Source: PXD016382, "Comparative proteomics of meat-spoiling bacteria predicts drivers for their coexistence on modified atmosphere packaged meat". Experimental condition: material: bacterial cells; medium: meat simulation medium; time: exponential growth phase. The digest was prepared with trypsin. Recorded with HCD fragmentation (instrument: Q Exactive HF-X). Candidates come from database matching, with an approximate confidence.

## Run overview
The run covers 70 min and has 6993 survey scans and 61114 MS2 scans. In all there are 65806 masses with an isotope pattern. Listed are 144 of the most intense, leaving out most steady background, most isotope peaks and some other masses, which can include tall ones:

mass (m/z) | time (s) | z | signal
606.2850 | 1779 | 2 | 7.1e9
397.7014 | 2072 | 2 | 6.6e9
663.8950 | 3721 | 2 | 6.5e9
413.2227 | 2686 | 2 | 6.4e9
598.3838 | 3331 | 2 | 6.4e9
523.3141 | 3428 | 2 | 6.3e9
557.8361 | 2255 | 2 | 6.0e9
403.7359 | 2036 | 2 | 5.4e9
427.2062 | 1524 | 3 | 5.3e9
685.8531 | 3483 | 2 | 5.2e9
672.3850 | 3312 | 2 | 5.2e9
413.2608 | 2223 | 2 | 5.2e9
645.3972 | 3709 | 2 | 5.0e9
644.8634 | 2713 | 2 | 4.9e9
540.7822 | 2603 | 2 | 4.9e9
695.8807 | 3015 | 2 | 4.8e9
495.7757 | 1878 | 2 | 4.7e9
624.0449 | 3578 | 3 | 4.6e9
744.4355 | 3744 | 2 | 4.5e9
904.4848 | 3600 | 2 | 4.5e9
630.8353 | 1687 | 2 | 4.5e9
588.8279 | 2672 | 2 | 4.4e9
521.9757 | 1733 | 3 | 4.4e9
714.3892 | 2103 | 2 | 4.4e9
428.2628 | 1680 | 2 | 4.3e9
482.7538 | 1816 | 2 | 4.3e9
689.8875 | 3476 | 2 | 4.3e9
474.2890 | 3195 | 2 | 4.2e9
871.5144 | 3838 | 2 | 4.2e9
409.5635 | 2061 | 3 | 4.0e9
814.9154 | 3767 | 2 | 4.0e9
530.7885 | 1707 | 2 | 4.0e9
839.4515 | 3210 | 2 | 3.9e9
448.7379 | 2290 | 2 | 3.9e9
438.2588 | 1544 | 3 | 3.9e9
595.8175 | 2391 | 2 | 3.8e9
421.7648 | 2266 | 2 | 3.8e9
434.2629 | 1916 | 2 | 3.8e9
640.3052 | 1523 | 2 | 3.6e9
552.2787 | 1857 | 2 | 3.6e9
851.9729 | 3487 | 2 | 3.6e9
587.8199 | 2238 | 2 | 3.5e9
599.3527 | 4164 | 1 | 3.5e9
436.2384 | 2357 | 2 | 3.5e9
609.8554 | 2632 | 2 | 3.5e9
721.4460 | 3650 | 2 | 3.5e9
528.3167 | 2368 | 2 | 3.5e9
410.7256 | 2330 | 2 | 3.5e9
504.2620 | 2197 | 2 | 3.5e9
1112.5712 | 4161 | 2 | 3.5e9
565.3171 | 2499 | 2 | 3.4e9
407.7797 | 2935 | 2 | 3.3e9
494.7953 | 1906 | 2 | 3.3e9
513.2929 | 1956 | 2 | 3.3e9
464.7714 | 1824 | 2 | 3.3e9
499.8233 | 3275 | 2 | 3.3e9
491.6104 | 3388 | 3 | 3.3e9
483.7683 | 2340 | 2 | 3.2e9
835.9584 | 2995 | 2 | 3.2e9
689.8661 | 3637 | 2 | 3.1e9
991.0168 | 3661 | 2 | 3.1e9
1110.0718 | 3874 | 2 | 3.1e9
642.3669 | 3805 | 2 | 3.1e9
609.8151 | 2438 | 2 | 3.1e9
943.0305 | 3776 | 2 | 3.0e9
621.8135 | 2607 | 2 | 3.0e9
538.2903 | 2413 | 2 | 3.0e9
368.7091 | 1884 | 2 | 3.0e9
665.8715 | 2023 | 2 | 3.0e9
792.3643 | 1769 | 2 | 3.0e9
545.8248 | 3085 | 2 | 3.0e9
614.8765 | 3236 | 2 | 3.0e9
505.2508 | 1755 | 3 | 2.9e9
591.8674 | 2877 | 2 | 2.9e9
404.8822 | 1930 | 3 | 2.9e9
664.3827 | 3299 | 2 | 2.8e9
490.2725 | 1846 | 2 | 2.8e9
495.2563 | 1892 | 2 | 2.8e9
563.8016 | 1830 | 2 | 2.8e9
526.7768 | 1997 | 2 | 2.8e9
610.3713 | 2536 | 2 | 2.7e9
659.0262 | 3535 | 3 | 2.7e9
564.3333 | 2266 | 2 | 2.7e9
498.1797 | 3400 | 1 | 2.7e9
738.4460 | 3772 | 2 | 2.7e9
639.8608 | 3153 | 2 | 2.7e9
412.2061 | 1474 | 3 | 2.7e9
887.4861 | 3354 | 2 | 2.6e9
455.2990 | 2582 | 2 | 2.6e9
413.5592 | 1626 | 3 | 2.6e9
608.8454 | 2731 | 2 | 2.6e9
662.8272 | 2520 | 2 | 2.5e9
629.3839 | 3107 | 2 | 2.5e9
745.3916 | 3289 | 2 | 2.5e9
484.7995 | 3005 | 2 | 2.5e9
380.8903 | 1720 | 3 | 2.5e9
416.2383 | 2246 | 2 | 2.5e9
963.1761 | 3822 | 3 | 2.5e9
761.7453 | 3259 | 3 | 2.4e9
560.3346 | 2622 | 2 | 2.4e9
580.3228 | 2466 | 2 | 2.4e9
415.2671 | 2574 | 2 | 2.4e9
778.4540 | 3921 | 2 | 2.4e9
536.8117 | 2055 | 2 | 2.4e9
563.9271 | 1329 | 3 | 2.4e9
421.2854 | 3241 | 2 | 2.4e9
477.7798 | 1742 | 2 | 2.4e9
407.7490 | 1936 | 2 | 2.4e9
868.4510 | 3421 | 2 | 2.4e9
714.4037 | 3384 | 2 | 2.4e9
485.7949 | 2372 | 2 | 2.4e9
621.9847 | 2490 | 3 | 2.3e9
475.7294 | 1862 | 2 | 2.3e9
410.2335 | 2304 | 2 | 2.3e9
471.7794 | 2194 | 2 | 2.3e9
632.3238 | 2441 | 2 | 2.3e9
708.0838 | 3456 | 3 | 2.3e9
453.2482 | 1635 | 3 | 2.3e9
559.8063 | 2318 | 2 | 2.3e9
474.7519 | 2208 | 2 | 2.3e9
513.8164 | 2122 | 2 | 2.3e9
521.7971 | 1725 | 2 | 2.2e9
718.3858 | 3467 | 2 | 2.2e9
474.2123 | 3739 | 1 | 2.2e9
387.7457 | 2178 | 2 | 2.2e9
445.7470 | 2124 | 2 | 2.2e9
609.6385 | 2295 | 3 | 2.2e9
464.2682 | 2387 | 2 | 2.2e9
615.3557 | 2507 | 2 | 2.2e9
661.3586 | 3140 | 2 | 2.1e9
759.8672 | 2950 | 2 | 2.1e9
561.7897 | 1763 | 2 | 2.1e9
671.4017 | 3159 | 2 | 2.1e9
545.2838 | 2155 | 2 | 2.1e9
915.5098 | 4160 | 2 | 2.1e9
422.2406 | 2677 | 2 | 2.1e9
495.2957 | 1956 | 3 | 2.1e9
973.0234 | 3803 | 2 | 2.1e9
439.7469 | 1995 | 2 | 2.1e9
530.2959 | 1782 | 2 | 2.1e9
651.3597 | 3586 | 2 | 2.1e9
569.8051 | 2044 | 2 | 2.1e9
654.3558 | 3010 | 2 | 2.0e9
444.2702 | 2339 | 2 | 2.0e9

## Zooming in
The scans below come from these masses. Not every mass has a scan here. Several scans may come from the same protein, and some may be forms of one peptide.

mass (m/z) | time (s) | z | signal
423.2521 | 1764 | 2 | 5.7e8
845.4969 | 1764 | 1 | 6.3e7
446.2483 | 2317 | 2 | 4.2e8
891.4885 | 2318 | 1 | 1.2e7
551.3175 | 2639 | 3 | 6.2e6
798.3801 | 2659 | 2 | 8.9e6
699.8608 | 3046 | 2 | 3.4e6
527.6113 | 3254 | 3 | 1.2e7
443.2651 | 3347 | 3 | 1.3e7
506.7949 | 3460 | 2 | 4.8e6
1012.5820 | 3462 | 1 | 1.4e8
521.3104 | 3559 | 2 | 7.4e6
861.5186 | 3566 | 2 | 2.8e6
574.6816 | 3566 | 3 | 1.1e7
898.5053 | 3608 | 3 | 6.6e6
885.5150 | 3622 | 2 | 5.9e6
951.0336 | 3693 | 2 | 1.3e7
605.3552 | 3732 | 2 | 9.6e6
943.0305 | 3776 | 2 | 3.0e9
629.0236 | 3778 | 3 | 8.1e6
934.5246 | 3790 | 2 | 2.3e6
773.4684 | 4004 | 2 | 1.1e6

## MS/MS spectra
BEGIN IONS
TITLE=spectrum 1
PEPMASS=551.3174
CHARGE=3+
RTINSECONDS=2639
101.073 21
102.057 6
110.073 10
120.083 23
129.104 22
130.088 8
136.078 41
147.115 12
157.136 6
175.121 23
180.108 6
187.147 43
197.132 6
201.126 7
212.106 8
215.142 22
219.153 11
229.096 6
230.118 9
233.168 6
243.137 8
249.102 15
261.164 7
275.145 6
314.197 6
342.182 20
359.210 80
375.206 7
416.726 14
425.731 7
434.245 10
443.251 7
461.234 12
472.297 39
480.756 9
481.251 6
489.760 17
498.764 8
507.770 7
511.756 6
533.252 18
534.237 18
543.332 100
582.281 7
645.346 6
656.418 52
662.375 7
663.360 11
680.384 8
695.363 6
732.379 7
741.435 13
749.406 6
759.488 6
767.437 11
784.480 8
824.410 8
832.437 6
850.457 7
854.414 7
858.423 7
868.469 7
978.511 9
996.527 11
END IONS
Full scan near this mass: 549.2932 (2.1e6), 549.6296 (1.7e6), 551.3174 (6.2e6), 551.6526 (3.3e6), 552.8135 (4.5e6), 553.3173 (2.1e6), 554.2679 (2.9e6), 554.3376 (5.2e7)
Ion assignments: 175.121: y1+ +R | 359.210: y3+ +PS | 180.108: y3++ | 472.297: y4+ +I | 543.332: y5+ +A | 656.418: y6+ +L | 784.480: y7+ +Q | 230.118: b2+ +QT | 680.384: b6+ | 868.469: b8+ +ST | 996.527: b9+ +Q | 498.764: b9++ | 342.182: y3-NH3+ | 212.106: b2-H2O+ | 275.145: b5-H2O++ | 662.375: b6-H2O+ | 663.360: b6-NH3+ | 749.406: b7-H2O+ | 375.206: b7-H2O++ | 850.457: b8-H2O+ | 425.731: b8-H2O++ | 978.511: b9-H2O+ | 489.760: b9-H2O++ | 101.073: a1+ | 187.147: internal-TL-CO | 197.132: internal-TL-H2O | 201.126: internal-SL | 215.142: internal-TL | 110.073: Imm-H
Shortlist:
1. QTLHSLSTQLAIPSR - 99%
From: Mga helix-turn-helix domain-containing protein (CKN69_00655, A0A7Z8G5R8)

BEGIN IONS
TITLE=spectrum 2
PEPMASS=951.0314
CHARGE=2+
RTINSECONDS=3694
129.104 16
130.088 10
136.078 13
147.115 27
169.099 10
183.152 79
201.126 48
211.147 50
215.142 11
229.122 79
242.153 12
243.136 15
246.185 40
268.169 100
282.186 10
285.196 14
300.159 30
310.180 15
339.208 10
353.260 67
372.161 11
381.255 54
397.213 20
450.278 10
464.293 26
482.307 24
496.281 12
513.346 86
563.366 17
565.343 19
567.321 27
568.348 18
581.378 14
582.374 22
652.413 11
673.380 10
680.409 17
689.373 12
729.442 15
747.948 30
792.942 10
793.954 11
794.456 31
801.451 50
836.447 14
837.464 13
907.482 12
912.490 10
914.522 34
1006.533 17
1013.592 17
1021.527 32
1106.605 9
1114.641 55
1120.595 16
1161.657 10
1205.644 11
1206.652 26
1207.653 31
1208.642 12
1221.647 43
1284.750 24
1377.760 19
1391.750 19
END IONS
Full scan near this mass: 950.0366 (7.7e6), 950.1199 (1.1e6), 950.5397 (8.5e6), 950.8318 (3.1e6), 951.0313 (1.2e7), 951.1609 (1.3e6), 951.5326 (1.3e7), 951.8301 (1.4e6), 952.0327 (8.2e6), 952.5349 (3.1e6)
Ion assignments: no ion series assigned
Shortlist: unknown

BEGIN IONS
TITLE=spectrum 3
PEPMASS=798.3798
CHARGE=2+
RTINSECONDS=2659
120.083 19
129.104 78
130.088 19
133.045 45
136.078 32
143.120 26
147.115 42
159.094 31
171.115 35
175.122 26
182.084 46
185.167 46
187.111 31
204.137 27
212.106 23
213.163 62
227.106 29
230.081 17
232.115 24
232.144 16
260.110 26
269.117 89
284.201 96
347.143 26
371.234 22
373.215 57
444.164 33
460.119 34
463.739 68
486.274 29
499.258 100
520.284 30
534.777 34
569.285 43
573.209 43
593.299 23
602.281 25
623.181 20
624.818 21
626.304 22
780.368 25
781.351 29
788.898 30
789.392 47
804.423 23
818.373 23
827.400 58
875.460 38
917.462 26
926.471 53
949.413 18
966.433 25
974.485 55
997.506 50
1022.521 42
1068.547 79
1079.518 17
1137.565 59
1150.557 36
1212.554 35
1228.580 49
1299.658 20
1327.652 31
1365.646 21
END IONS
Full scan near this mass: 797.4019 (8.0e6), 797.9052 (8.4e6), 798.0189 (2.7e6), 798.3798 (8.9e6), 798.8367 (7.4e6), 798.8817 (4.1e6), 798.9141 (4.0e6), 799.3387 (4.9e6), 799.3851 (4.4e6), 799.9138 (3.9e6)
Ion assignments: 182.084: y1+ +Y | 269.117: y2+ +S | 486.274: b4+ | 827.400: b7+ +PED | 926.471: b8+ +V | 463.739: b8++ | 997.506: b9+ +A | 499.258: b9++ | 1068.547: b10+ +A | 534.777: b10++ | 1228.580: b11+ +C[Carbamidomethyl] | 1327.652: b12+ +V | 1299.658: a12+ | 347.143: internal-C[Carbamidomethyl]VS | 133.045: Imm-C(cam) | 136.078: Imm-Y
Shortlist:
1. RLSEPEDVAAC[Carbamidomethyl]VSY - 99%
From: diacetyl reductase [(S)-acetoin forming] (CKN69_03125, A0A7Z8CZS2)

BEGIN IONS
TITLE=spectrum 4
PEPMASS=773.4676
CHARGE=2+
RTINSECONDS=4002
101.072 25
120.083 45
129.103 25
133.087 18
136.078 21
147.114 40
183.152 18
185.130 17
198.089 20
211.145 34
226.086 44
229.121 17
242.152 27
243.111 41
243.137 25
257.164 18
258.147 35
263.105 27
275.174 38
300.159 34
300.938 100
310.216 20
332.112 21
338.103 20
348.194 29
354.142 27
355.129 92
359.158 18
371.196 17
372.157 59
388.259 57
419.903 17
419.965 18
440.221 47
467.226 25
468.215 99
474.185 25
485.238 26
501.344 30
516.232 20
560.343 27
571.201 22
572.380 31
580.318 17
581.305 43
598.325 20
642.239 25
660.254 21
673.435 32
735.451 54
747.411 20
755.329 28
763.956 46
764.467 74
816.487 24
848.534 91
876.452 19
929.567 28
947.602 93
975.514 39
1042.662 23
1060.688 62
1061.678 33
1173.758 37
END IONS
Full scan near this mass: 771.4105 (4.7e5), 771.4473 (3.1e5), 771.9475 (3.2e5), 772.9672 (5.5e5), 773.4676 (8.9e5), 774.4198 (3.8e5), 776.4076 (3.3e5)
Ion assignments: 147.114: y1+ +K | 275.174: y2+ +Q | 388.259: y3+ +I | 501.344: y4+ +I | 572.380: y5+ +A | 735.451: y6+ +Y | 848.534: y7+ +L | 947.602: y8+ +V | 1060.688: y9+ +L | 243.111: b2+ +QN | 372.157: b3+ +E | 485.238: b4+ +L | 598.325: b5+ +L | 129.103: y1-H2O+ | 257.164: y2-H2O+ | 258.147: y2-NH3+ | 226.086: b2-NH3+ | 354.142: b3-H2O+ | 355.129: b3-NH3+ | 467.226: b4-H2O+ | 468.215: b4-NH3+ | 580.318: b5-H2O+ | 581.305: b5-NH3+ | 101.072: a1+ | 763.956: prec-H2O++ | 185.130: internal-AI | 242.152: internal-IQ | 243.137: internal-EL | 348.194: internal-LYA | 136.078: Imm-Y
Shortlist:
1. QNELLVLYAIIQK via the M+1 peak - 99%
From: Mga helix-turn-helix domain-containing protein (CKN69_00655, A0A7Z8G5R8)

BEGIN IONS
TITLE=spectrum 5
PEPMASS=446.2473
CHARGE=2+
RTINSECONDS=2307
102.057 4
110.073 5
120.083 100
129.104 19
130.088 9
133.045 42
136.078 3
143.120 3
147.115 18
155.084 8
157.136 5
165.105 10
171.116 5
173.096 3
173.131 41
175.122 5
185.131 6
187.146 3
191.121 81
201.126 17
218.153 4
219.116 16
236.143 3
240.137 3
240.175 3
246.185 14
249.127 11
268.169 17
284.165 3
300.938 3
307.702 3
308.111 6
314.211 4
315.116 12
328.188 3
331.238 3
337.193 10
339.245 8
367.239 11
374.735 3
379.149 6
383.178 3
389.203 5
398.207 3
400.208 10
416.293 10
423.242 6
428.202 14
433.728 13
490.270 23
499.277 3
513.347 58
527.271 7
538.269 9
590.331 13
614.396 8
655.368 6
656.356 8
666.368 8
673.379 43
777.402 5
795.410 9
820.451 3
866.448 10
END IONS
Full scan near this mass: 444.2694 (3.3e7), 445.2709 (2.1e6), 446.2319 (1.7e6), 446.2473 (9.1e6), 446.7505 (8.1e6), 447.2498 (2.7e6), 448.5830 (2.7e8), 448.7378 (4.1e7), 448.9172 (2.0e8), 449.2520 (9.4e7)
Ion assignments: 147.115: y1+ +K | 246.185: y2+ +V | 416.293: y4+ +GI | 513.347: y5+ +P | 673.379: y6+ +C[Carbamidomethyl] | 337.193: y6++ | 820.451: y7+ +F | 219.116: b2+ +AF | 379.149: b3+ +C[Carbamidomethyl] | 129.104: y1-H2O+ | 130.088: y1-NH3+ | 656.356: y6-NH3+ | 191.121: a2+ | 143.120: internal-GI-CO | 155.084: internal-PG | 171.116: internal-GI | 268.169: internal-PGI | 308.111: internal-FC[Carbamidomethyl] | 315.116: internal-C[Carbamidomethyl]PG | 367.239: internal-PGIV | 428.202: internal-C[Carbamidomethyl]PGI | 120.083: Imm-F | 133.045: Imm-C(cam)
Shortlist:
1. AFC[Carbamidomethyl]PGIVK - 99%
From: diacetyl reductase [(S)-acetoin forming] (CKN69_03125, A0A7Z8CZS2)

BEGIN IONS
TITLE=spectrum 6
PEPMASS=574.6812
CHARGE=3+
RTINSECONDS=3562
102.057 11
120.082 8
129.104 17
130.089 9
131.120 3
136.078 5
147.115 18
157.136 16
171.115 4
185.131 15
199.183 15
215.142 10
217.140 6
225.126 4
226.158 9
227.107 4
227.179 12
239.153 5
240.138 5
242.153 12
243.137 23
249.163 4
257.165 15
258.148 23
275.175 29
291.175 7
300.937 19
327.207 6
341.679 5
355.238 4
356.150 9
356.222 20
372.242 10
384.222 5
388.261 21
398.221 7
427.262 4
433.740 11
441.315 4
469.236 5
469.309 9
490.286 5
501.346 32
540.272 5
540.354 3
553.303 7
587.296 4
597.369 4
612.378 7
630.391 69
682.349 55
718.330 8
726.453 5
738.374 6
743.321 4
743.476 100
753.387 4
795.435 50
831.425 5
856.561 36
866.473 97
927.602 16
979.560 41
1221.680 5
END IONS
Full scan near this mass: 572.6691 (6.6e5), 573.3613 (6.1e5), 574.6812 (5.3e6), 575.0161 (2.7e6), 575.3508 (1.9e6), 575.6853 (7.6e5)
Ion assignments: 147.115: y1+ +K | 275.175: y2+ +Q | 388.261: y3+ +I | 501.346: y4+ +L | 630.391: y5+ +E | 743.476: y6+ +L | 372.242: y6++ | 856.561: y7+ +I | 927.602: y8+ +A | 226.158: b2+ +KP | 327.207: b3+ +T | 553.303: b5+ +PE | 682.349: b6+ +E | 341.679: b6++ | 795.435: b7+ +L | 398.221: b7++ | 866.473: b8+ +A | 433.740: b8++ | 979.560: b9+ +I | 490.286: b9++ | 1221.680: b11+ +LE | 129.104: y1-H2O+ | 130.089: y1-NH3+ | 257.165: y2-H2O+ | 258.148: y2-NH3+ | 612.378: y5-H2O+ | 726.453: y6-NH3+ | 157.136: internal-LA-CO | 185.131: internal-LA | 199.183: internal-IL-CO | 215.142: internal-EL-CO | 225.126: internal-EL-H2O | 227.107: internal-PE | 227.179: internal-IL | 242.153: internal-IQ | 243.137: internal-EL | 355.238: internal-LIQ | 356.150: internal-PEE | 356.222: internal-ILE | 427.262: internal-ELAI | 469.236: internal-PEEL | 469.309: internal-ILEL | 540.272: internal-PEELA | 102.057: Imm-E
Shortlist:
1. KPTPEELAILELIQK - 99%
From: Mga helix-turn-helix domain-containing protein (CKN69_00655, A0A7Z8G5R8)

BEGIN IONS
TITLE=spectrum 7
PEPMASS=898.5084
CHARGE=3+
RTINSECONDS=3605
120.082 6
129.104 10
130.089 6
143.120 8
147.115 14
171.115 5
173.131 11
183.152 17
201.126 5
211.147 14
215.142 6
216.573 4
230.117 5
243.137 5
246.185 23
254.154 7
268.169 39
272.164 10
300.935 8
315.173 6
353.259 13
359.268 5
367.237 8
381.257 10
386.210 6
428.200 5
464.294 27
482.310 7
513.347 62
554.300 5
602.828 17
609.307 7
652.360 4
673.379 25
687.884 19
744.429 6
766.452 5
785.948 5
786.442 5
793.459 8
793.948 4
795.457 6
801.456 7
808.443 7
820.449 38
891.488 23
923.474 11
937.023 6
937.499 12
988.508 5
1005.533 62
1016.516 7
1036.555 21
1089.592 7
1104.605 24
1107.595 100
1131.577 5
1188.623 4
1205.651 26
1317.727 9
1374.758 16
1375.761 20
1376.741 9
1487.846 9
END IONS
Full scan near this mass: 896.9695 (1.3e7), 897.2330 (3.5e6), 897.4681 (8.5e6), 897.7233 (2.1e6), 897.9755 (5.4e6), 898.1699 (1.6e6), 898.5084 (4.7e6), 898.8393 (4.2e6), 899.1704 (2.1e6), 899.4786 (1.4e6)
Ion assignments: 147.115: y1+ +K | 246.185: y2+ +V | 359.268: y3+ +I | 513.347: y5+ +PG | 673.379: y6+ +C[Carbamidomethyl] | 820.449: y7+ +F | 891.488: y8+ +A | 1005.533: y9+ +N | 1104.605: y10+ +V | 1205.651: y11+ +T | 793.459: y15++ | 171.115: b2+ +GI | 272.164: b3+ +T | 795.457: b16++ | 129.104: y1-H2O+ | 130.089: y1-NH3+ | 988.508: y9-NH3+ | 1188.623: y11-NH3+ | 254.154: b3-H2O+ | 143.120: a2+ | 173.131: internal-TV-CO | 183.152: internal-PL-CO | 201.126: internal-TV | 211.147: internal-PL | 215.142: internal-IT | 230.117: internal-TQ | 268.169: internal-PLG | 315.173: internal-TVN | 367.237: internal-PGIV | 381.257: internal-PLGI | 386.210: internal-TVNA | 428.200: internal-C[Carbamidomethyl]PGI | 120.082: Imm-F
Shortlist:
1. GITQVT[Dehydrated]ARDLAPLGITVNAFC[Carbamidomethyl]PGIVK - 45%
2. GITQVTARD[Dehydrated]LAPLGITVNAFC[Carbamidomethyl]PGIVK - 40%
These differ only in where the modification sits.
From: diacetyl reductase [(S)-acetoin forming] (CKN69_03125, A0A7Z8CZS2), if the peptide is right

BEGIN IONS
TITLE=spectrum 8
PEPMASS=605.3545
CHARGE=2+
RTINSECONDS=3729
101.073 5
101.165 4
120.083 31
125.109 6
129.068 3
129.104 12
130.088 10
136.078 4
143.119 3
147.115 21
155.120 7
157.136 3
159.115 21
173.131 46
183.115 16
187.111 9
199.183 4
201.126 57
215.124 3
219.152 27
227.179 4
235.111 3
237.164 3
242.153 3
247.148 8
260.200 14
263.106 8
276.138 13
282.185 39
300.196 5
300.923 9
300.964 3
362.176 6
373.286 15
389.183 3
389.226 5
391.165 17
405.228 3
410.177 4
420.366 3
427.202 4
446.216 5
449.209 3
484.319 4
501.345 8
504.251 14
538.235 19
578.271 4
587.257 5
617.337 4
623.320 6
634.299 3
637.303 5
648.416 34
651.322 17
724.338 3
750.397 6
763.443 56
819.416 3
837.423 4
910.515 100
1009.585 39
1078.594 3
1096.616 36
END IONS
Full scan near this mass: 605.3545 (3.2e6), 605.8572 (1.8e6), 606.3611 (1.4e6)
Ion assignments: 147.115: y1+ +K | 260.200: y2+ +I | 373.286: y3+ +I | 501.345: y4+ +Q | 648.416: y5+ +F | 763.443: y6+ +D | 910.515: y7+ +F | 1009.585: y8+ +V | 1096.616: y9+ +S | 201.126: b2+ +LS | 300.196: b3+ +V | 837.423: b7+ | 129.104: y1-H2O+ | 130.088: y1-NH3+ | 484.319: y4-NH3+ | 183.115: b2-H2O+ | 282.185: b3-H2O+ | 819.416: b7-H2O+ | 173.131: a2+ | 159.115: internal-SV-CO | 187.111: internal-SV | 199.183: internal-II-CO | 219.152: internal-VF-CO | 227.179: internal-II | 235.111: internal-FD-CO | 242.153: internal-QI | 247.148: internal-VF | 263.106: internal-FD | 276.138: internal-FQ | 362.176: internal-VFD | 389.226: internal-FQI | 391.165: internal-DFQ | 410.177: internal-FDF | 449.209: internal-SVFD | 504.251: internal-DFQI | 538.235: internal-FDFQ | 101.073: Imm-Q | 120.083: Imm-F
Shortlist:
1. LSVFDFQIIK - 99%
From: Mga helix-turn-helix domain-containing protein (CKN69_00655, A0A7Z8G5R8)

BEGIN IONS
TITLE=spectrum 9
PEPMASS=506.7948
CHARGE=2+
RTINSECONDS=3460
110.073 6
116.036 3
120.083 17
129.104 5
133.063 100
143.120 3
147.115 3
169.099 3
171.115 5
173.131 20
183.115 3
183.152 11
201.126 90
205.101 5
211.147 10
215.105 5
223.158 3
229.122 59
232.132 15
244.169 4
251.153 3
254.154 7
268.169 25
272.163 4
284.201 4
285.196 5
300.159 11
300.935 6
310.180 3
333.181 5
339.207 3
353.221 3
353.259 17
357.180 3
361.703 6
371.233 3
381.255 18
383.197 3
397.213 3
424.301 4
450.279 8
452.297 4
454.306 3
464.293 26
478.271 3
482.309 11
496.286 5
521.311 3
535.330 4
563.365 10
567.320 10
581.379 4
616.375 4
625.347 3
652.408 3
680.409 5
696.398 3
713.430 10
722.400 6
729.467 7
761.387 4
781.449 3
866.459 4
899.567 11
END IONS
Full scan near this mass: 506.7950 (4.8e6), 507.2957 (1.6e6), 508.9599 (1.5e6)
Ion assignments: 133.063: y1+ +N | 232.132: y2+ +V | 333.181: y3+ +T | 616.375: y6+ +LGI | 713.430: y7+ +P | 229.122: b2+ +DL | 300.159: b3+ +A | 397.213: b4+ +P | 567.320: b6+ +LG | 680.409: b7+ +I | 781.449: b8+ +T | 116.036: y1-NH3+ | 215.105: y2-NH3+ | 696.398: y7-NH3+ | 201.126: a2+ | 272.163: a3+ | 652.408: a7+ | 143.120: internal-LG-CO | 169.099: internal-AP | 171.115: internal-LG | 183.152: internal-PL-CO | 211.147: internal-PL | 268.169: internal-PLG | 284.201: internal-LGI | 339.207: internal-APLG | 371.233: internal-GITV | 381.255: internal-PLGI
Shortlist:
1. DLAPLGITVN - 99%
From: diacetyl reductase [(S)-acetoin forming] (CKN69_03125, A0A7Z8CZS2)

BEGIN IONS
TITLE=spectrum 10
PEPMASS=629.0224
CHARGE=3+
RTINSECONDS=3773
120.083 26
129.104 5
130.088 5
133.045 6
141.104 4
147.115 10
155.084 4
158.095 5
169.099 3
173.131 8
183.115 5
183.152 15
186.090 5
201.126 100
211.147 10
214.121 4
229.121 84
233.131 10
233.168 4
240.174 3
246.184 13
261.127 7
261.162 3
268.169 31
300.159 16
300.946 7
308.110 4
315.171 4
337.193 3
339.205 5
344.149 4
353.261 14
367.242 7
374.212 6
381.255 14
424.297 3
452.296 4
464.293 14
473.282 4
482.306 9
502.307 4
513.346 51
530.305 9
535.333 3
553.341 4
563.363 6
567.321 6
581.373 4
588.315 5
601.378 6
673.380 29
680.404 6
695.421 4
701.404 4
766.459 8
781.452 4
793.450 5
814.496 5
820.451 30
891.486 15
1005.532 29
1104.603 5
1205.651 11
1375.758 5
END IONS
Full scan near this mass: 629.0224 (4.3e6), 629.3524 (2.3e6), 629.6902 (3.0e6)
Compared with scan 9, the neutral mass is about 872.47 Da heavier. Recurring here: scan 9's b2+, b3+, b6+, b7+ and b8+. Shifted by that mass: that scan's y1+ to 1005.532 (y9+ here), y2+ to 1104.603 (y10+ here), y3+ to 1205.651 (y11+ here).
Ion assignments: 147.115: y1+ +K | 246.184: y2+ +V | 513.346: y5+ +PGI | 673.380: y6+ +C[Carbamidomethyl] | 337.193: y6++ | 820.451: y7+ +F | 891.486: y8+ +A | 1005.532: y9+ +N | 1104.603: y10+ +V | 1205.651: y11+ +T | 1375.758: y13+ +GI | 793.450: y15++ +PL | 229.121: b2+ +DL | 300.159: b3+ +A | 567.321: b6+ +PLG | 680.404: b7+ +I | 781.452: b8+ +T | 129.104: y1-H2O+ | 130.088: y1-NH3+ | 201.126: a2+ | 141.104: internal-AP-CO | 155.084: internal-PG | 158.095: internal-NA-CO | 169.099: internal-AP | 183.152: internal-PL-CO | 186.090: internal-NA | 211.147: internal-PL | 214.121: internal-VN | 268.169: internal-PLG | 308.110: internal-FC[Carbamidomethyl] | 315.171: internal-TVN | 339.205: internal-APLG | 367.242: internal-PGIV | 381.255: internal-PLGI | 482.306: internal-PLGIT | 581.373: internal-PLGITV | 120.083: Imm-F | 133.045: Imm-C(cam)
Shortlist:
1. DLAPLGITVNAFC[Carbamidomethyl]PGIVK - 99%
From: diacetyl reductase [(S)-acetoin forming] (CKN69_03125, A0A7Z8CZS2)

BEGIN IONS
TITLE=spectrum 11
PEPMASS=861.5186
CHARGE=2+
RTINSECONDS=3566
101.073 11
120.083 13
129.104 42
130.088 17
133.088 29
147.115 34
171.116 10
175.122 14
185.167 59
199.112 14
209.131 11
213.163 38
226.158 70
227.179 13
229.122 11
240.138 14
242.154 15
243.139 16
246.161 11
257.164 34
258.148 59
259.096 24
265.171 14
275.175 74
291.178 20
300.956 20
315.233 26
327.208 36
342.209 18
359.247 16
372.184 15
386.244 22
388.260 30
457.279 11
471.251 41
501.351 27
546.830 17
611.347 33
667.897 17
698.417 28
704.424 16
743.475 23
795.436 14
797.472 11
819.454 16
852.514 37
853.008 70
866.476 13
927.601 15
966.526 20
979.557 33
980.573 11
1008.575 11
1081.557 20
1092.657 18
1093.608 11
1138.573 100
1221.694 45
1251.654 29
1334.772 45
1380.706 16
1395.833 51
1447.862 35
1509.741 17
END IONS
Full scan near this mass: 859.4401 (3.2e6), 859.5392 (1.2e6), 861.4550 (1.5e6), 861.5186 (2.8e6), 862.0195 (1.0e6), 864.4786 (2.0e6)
The same neutral mass as scan 6, at another charge and at about the same time. Shared peaks include scan 6's b9+, b11+, y1+, y2+, y3+, y4+, y6+ and y8+.
Ion assignments: 147.115: y1+ +K | 275.175: y2+ +Q | 388.260: y3+ +I | 501.351: y4+ +L | 743.475: y6+ +LE | 927.601: y8+ +AI | 1395.833: y12+ | 698.417: y12++ | 797.472: y14++ +PT | 226.158: b2+ +KP | 327.208: b3+ +T | 795.436: b7+ | 866.476: b8+ +A | 979.557: b9+ +I | 1092.657: b10+ +L | 546.830: b10++ | 1221.694: b11+ +E | 611.347: b11++ | 1334.772: b12+ +L | 667.897: b12++ | 1447.862: b13+ +I | 129.104: y1-H2O+ | 130.088: y1-NH3+ | 257.164: y2-H2O+ | 258.148: y2-NH3+ | 209.131: b2-NH3+ | 852.514: prec-H2O++ | 853.008: prec-NH3++ | 171.116: internal-PT-CO | 199.112: internal-PT | 227.179: internal-IL | 242.154: internal-IQ | 243.139: internal-EL | 259.096: internal-EE | 372.184: internal-EEL | 101.073: Imm-Q
Shortlist:
1. KPTPEELAILELIQK - 99%
From: Mga helix-turn-helix domain-containing protein (CKN69_00655, A0A7Z8G5R8)

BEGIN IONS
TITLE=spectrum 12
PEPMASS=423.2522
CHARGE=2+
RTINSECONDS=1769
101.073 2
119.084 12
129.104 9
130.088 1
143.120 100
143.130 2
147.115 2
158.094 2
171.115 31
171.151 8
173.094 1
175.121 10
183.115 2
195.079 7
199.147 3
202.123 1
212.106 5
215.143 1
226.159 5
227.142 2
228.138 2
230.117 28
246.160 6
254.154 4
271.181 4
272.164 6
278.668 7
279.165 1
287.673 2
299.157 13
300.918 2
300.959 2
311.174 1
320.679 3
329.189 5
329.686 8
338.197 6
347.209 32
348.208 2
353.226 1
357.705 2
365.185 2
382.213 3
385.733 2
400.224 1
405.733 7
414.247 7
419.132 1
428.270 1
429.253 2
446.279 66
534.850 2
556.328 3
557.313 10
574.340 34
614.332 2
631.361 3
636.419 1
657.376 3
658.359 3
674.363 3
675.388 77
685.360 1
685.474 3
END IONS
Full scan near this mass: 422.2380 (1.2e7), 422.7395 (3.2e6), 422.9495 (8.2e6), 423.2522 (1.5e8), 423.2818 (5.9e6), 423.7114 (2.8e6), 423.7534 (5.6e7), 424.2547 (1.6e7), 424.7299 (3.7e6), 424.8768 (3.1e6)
Ion assignments: 175.121: y1+ +R | 246.160: y2+ +A | 347.209: y3+ +T | 446.279: y4+ +V | 574.340: y5+ +Q | 287.673: y5++ | 675.388: y6+ +T | 338.197: y6++ | 171.115: b2+ +GI | 272.164: b3+ +T | 400.224: b4+ +Q | 158.094: y1-NH3+ | 428.270: y4-H2O+ | 429.253: y4-NH3+ | 556.328: y5-H2O+ | 557.313: y5-NH3+ | 278.668: y5-H2O++ | 657.376: y6-H2O+ | 658.359: y6-NH3+ | 329.189: y6-H2O++ | 329.686: y6-NH3++ | 385.733: y7-H2O++ | 254.154: b3-H2O+ | 382.213: b4-H2O+ | 143.120: a2+ | 414.247: prec-H2O++ | 173.094: internal-TA | 202.123: internal-TQ-CO | 212.106: internal-TQ-H2O | 215.143: internal-IT | 228.138: internal-QV | 230.117: internal-TQ | 101.073: Imm-Q
Shortlist:
1. GITQVTAR - 99%
From: diacetyl reductase [(S)-acetoin forming] (CKN69_03125, A0A7Z8CZS2)

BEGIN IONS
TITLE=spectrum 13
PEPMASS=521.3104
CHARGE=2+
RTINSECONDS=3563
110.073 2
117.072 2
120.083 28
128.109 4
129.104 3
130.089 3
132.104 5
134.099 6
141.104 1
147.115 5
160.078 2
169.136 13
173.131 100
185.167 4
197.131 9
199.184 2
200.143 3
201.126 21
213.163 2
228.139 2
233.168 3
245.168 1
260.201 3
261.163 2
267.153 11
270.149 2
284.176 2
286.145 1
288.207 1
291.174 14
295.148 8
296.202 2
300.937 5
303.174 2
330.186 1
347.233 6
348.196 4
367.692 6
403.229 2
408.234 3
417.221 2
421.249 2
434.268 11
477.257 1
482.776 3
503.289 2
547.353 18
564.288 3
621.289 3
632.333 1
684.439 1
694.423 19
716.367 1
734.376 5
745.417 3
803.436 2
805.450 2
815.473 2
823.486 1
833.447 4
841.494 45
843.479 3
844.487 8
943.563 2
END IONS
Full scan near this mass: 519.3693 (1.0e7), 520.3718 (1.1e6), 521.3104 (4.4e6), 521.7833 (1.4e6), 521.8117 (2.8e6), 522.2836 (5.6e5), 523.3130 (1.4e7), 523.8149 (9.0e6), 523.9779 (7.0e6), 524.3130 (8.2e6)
Ion assignments: 147.115: y1+ +K | 260.201: y2+ +L | 347.233: y3+ +S | 434.268: y4+ +S | 547.353: y5+ +L | 694.423: y6+ +F | 841.494: y7+ +F | 421.249: y7++ | 201.126: b2+ +SI | 348.196: b3+ +F | 129.104: y1-H2O+ | 130.089: y1-NH3+ | 823.486: y7-H2O+ | 330.186: b3-H2O+ | 477.257: b4-H2O+ | 173.131: a2+ | 233.168: internal-IF-CO | 261.163: internal-IF | 267.153: internal-FF-CO | 295.148: internal-FF | 408.234: internal-IFF | 120.083: Imm-F
Shortlist:
1. SIFFLSSLK - 99%
From: Mga helix-turn-helix domain-containing protein (CKN69_00655, A0A7Z8G5R8)

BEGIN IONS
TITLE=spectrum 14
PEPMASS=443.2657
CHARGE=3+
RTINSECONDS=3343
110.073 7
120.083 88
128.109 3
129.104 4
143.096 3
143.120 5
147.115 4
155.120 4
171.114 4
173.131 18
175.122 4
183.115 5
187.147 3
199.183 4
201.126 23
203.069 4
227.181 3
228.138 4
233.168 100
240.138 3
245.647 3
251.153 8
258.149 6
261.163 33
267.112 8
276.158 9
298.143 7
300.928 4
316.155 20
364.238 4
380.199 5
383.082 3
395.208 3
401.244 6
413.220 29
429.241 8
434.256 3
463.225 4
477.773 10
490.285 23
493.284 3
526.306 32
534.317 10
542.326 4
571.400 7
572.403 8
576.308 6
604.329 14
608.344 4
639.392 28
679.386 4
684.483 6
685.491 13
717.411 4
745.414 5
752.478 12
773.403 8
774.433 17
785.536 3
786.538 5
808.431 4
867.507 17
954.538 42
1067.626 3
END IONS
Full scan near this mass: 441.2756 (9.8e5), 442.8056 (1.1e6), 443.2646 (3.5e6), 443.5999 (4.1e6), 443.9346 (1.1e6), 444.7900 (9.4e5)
Ion assignments: 147.115: y1+ +K | 276.158: y2+ +E | 413.220: y3+ +H | 526.306: y4+ +L | 639.392: y5+ +I | 752.478: y6+ +I | 867.507: y7+ +D | 434.256: y7++ | 954.538: y8+ +S | 477.773: y8++ | 1067.626: y9+ +L | 534.317: y9++ | 261.163: b2+ +IF | 576.308: b5+ +LSD | 129.104: y1-H2O+ | 258.149: y2-H2O+ | 395.208: y3-H2O+ | 233.168: a2+ | 173.131: internal-LS-CO | 183.115: internal-LS-H2O | 199.183: internal-II-CO | 201.126: internal-LS | 203.069: internal-SD | 227.181: internal-II | 251.153: internal-LH | 267.112: internal-HE | 298.143: internal-LSD-H2O | 316.155: internal-LSD | 364.238: internal-ILH | 380.199: internal-LHE | 429.241: internal-LSDI | 463.225: internal-FLSD | 493.284: internal-ILHE | 110.073: Imm-H | 120.083: Imm-F
Shortlist:
1. IFLSDIILHEK - 99%
From: Mga helix-turn-helix domain-containing protein (CKN69_00655, A0A7Z8G5R8)

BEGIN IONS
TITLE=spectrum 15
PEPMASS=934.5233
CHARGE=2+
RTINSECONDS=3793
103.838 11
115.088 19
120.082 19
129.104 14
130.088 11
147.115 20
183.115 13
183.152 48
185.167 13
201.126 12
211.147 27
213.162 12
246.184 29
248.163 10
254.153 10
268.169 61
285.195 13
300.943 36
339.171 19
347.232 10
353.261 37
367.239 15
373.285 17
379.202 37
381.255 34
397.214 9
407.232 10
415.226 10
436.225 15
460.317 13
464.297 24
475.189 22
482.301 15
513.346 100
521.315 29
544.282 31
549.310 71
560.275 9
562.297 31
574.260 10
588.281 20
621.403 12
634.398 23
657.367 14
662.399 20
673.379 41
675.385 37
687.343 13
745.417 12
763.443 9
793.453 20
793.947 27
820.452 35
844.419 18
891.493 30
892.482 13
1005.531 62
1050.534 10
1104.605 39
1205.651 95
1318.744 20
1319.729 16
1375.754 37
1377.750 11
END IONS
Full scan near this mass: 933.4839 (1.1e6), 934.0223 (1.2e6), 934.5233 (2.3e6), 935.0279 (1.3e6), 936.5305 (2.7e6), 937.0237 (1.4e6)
Ion assignments: no ion series assigned
Shortlist: no peptide assigned

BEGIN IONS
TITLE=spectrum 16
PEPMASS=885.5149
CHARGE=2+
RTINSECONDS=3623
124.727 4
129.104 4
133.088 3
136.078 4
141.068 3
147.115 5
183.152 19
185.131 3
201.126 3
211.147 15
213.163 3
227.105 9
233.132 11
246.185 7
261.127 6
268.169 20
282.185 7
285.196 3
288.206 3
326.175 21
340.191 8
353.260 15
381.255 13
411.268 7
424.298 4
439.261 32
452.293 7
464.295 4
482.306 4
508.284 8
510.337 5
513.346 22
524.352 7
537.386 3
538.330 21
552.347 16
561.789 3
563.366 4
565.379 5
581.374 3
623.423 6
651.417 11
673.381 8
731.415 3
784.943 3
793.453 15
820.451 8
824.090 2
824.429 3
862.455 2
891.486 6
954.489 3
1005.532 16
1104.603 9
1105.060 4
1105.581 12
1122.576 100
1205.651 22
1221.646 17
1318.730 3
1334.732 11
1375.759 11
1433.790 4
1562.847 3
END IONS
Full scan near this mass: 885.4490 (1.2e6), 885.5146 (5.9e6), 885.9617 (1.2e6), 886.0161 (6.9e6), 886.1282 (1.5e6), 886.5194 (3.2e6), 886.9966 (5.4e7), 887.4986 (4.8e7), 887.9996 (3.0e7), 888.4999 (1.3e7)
Relative to scan 10, the neutral mass is about 115.03 Da lighter. Shared peaks include that scan's y6+, y7+, y8+, y9+, y10+, y11+, y13+ and y15++. Moved by the same mass: that scan's b3+ to 185.131 (b2+ here), b6+ to 452.293 (b5+ here), b7+ to 565.379 (b6+ here).
Ion assignments: 147.115: y1+ +K | 246.185: y2+ +V | 513.346: y5+ +PGI | 673.381: y6+ +C[Carbamidomethyl] | 820.451: y7+ +F | 891.486: y8+ +A | 1005.532: y9+ +N | 1104.603: y10+ +V | 1205.651: y11+ +T | 1318.730: y12+ +I | 1375.759: y13+ +G | 793.453: y15++ +PL | 185.131: b2+ +LA | 282.185: b3+ +P | 452.293: b5+ +LG | 565.379: b6+ +I | 129.104: y1-H2O+ | 784.943: y15-NH3++ | 424.298: a5+ | 537.386: a6+ | 268.169: internal-PLG | 381.255: internal-PLGI | 482.306: internal-PLGIT | 581.374: internal-PLGITV
Shortlist:
1. LAPLGITVNAFC[Carbamidomethyl]PGIVK - 99%
From: diacetyl reductase [(S)-acetoin forming] (CKN69_03125, A0A7Z8CZS2)

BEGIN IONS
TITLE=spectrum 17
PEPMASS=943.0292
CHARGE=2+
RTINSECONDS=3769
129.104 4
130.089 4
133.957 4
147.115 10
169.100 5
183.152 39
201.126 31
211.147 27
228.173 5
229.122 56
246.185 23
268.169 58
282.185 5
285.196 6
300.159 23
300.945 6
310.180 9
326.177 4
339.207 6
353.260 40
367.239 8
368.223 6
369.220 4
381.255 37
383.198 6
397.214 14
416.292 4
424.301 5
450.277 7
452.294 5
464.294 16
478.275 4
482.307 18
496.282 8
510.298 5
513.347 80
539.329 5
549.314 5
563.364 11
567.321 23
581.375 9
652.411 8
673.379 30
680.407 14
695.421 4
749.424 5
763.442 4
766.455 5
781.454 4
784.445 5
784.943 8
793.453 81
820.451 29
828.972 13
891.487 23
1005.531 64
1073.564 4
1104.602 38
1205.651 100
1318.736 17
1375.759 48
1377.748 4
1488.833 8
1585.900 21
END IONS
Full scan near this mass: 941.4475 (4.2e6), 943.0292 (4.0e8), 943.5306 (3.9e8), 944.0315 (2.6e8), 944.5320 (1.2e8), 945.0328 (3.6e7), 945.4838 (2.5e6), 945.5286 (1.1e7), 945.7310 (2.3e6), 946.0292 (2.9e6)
Same neutral mass as scan 10, at another charge and at about the same time. Shared peaks include scan 10's y6+, y7+, y8+, y9+, y10+, y11+, y13+ and y15++.
Ion assignments: 147.115: y1+ +K | 246.185: y2+ +V | 416.292: y4+ +GI | 513.347: y5+ +P | 673.379: y6+ +C[Carbamidomethyl] | 820.451: y7+ +F | 891.487: y8+ +A | 1005.531: y9+ +N | 1104.602: y10+ +V | 1205.651: y11+ +T | 1318.736: y12+ +I | 1375.759: y13+ +G | 1488.833: y14+ +L | 1585.900: y15+ +P | 793.453: y15++ | 828.972: y16++ +A | 229.122: b2+ +DL | 300.159: b3+ +A | 397.214: b4+ +P | 510.298: b5+ +L | 567.321: b6+ +G | 680.407: b7+ +I | 781.454: b8+ +T | 129.104: y1-H2O+ | 130.089: y1-NH3+ | 228.173: y2-H2O+ | 784.445: y15-H2O++ | 784.943: y15-NH3++ | 549.314: b6-H2O+ | 763.442: b8-H2O+ | 201.126: a2+ | 369.220: a4+ | 482.307: a5+ | 539.329: a6+ | 652.411: a7+ | 169.100: internal-AP | 183.152: internal-PL-CO | 211.147: internal-PL | 268.169: internal-PLG | 282.185: internal-LAP | 339.207: internal-APLG | 367.239: internal-PGIV | 381.255: internal-PLGI | 581.375: internal-PLGITV
Shortlist:
1. DLAPLGITVNAFC[Carbamidomethyl]PGIVK - 99%
From: diacetyl reductase [(S)-acetoin forming] (CKN69_03125, A0A7Z8CZS2)

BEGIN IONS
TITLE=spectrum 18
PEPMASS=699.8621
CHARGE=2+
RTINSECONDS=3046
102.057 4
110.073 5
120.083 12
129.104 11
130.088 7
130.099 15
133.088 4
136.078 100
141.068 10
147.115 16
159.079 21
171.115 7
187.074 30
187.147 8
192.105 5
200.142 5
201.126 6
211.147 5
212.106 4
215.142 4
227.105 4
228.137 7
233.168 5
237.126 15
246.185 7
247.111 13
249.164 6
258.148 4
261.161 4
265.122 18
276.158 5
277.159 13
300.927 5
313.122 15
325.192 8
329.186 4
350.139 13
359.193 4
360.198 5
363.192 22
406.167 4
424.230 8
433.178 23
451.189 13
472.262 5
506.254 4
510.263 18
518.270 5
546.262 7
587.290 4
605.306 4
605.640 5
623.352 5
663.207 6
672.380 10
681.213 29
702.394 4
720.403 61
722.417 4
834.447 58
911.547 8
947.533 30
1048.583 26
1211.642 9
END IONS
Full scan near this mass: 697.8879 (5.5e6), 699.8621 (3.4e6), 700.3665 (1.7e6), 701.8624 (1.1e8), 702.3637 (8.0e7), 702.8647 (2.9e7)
Ion assignments: 147.115: y1+ +K | 276.158: y2+ +E | 363.192: y3+ +S | 510.263: y4+ +F | 623.352: y5+ +L | 720.403: y6+ +P | 834.447: y7+ +N | 947.533: y8+ +L | 1048.583: y9+ +T | 1211.642: y10+ +Y | 187.074: b2+ +GE | 350.139: b3+ +Y | 451.189: b4+ +T | 129.104: y1-H2O+ | 130.088: y1-NH3+ | 258.148: y2-H2O+ | 702.394: y6-H2O+ | 433.178: b4-H2O+ | 546.262: b5-H2O+ | 159.079: a2+ | 187.147: internal-TL-CO | 200.142: internal-LN-CO | 211.147: internal-PL | 212.106: internal-NP | 215.142: internal-TL | 228.137: internal-LN | 233.168: internal-LF-CO | 237.126: internal-YT-CO | 247.111: internal-YT-H2O | 261.161: internal-LF | 265.122: internal-YT | 325.192: internal-LNP | 329.186: internal-TLN | 472.262: internal-NPLF | 102.057: Imm-E | 120.083: Imm-F | 136.078: Imm-Y
Shortlist:
1. GEYTLNPLFSEK via the M+1 peak - 99%
From: Mga helix-turn-helix domain-containing protein (CKN69_00655, A0A7Z8G5R8)

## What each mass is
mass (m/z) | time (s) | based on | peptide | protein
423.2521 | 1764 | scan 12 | GITQVTAR | diacetyl reductase [(S)-acetoin forming] (A0A7Z8CZS2)
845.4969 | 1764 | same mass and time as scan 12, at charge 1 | GITQVTAR | diacetyl reductase [(S)-acetoin forming] (A0A7Z8CZS2)
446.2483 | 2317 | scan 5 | AFC[Carbamidomethyl]PGIVK | diacetyl reductase [(S)-acetoin forming] (A0A7Z8CZS2)
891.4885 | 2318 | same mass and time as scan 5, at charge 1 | AFC[Carbamidomethyl]PGIVK | diacetyl reductase [(S)-acetoin forming] (A0A7Z8CZS2)
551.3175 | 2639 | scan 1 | QTLHSLSTQLAIPSR | Mga helix-turn-helix domain-containing protein (A0A7Z8G5R8)
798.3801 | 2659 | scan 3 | RLSEPEDVAAC[Carbamidomethyl]VSY | diacetyl reductase [(S)-acetoin forming] (A0A7Z8CZS2)
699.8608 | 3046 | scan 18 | GEYTLNPLFSEK via the M+1 peak | Mga helix-turn-helix domain-containing protein (A0A7Z8G5R8)
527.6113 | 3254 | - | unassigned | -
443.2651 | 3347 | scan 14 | IFLSDIILHEK | Mga helix-turn-helix domain-containing protein (A0A7Z8G5R8)
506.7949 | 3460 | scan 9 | DLAPLGITVN | diacetyl reductase [(S)-acetoin forming] (A0A7Z8CZS2)
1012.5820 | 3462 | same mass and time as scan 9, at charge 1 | DLAPLGITVN | diacetyl reductase [(S)-acetoin forming] (A0A7Z8CZS2)
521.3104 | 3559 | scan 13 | SIFFLSSLK | Mga helix-turn-helix domain-containing protein (A0A7Z8G5R8)
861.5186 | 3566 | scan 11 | KPTPEELAILELIQK | Mga helix-turn-helix domain-containing protein (A0A7Z8G5R8)
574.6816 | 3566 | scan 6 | KPTPEELAILELIQK | Mga helix-turn-helix domain-containing protein (A0A7Z8G5R8)
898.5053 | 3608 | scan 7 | GITQVT[Dehydrated]ARDLAPLGITVNAFC[Carbamidomethyl]PGIVK (only a guess) | diacetyl reductase [(S)-acetoin forming] (A0A7Z8CZS2), if the peptide is right
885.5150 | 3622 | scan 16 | LAPLGITVNAFC[Carbamidomethyl]PGIVK | diacetyl reductase [(S)-acetoin forming] (A0A7Z8CZS2)
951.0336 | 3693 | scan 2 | unassigned | -
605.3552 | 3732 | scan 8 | LSVFDFQIIK | Mga helix-turn-helix domain-containing protein (A0A7Z8G5R8)
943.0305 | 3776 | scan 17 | DLAPLGITVNAFC[Carbamidomethyl]PGIVK | diacetyl reductase [(S)-acetoin forming] (A0A7Z8CZS2)
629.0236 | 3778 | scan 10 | DLAPLGITVNAFC[Carbamidomethyl]PGIVK | diacetyl reductase [(S)-acetoin forming] (A0A7Z8CZS2)
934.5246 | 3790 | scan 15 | unassigned | -
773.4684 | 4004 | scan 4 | QNELLVLYAIIQK via the M+1 peak | Mga helix-turn-helix domain-containing protein (A0A7Z8G5R8)

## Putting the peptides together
- Scans 1, 4, 6, 8, 11, 13, 14 and 18: 7 peptides of Mga helix-turn-helix domain-containing protein (CKN69_00655, A0A7Z8G5R8). These scans cover residues 29-41, 43-57, 86-97, 155-164, 247-261, 295-305 and 489-497 of its 533 residues.
- Scans 3, 5, 9, 10, 12, 16 and 17: 6 peptides of diacetyl reductase [(S)-acetoin forming] (CKN69_03125, A0A7Z8CZS2). These scans cover residues 165-190 and 224-237 of its 260 residues. Scan 7 may belong here too.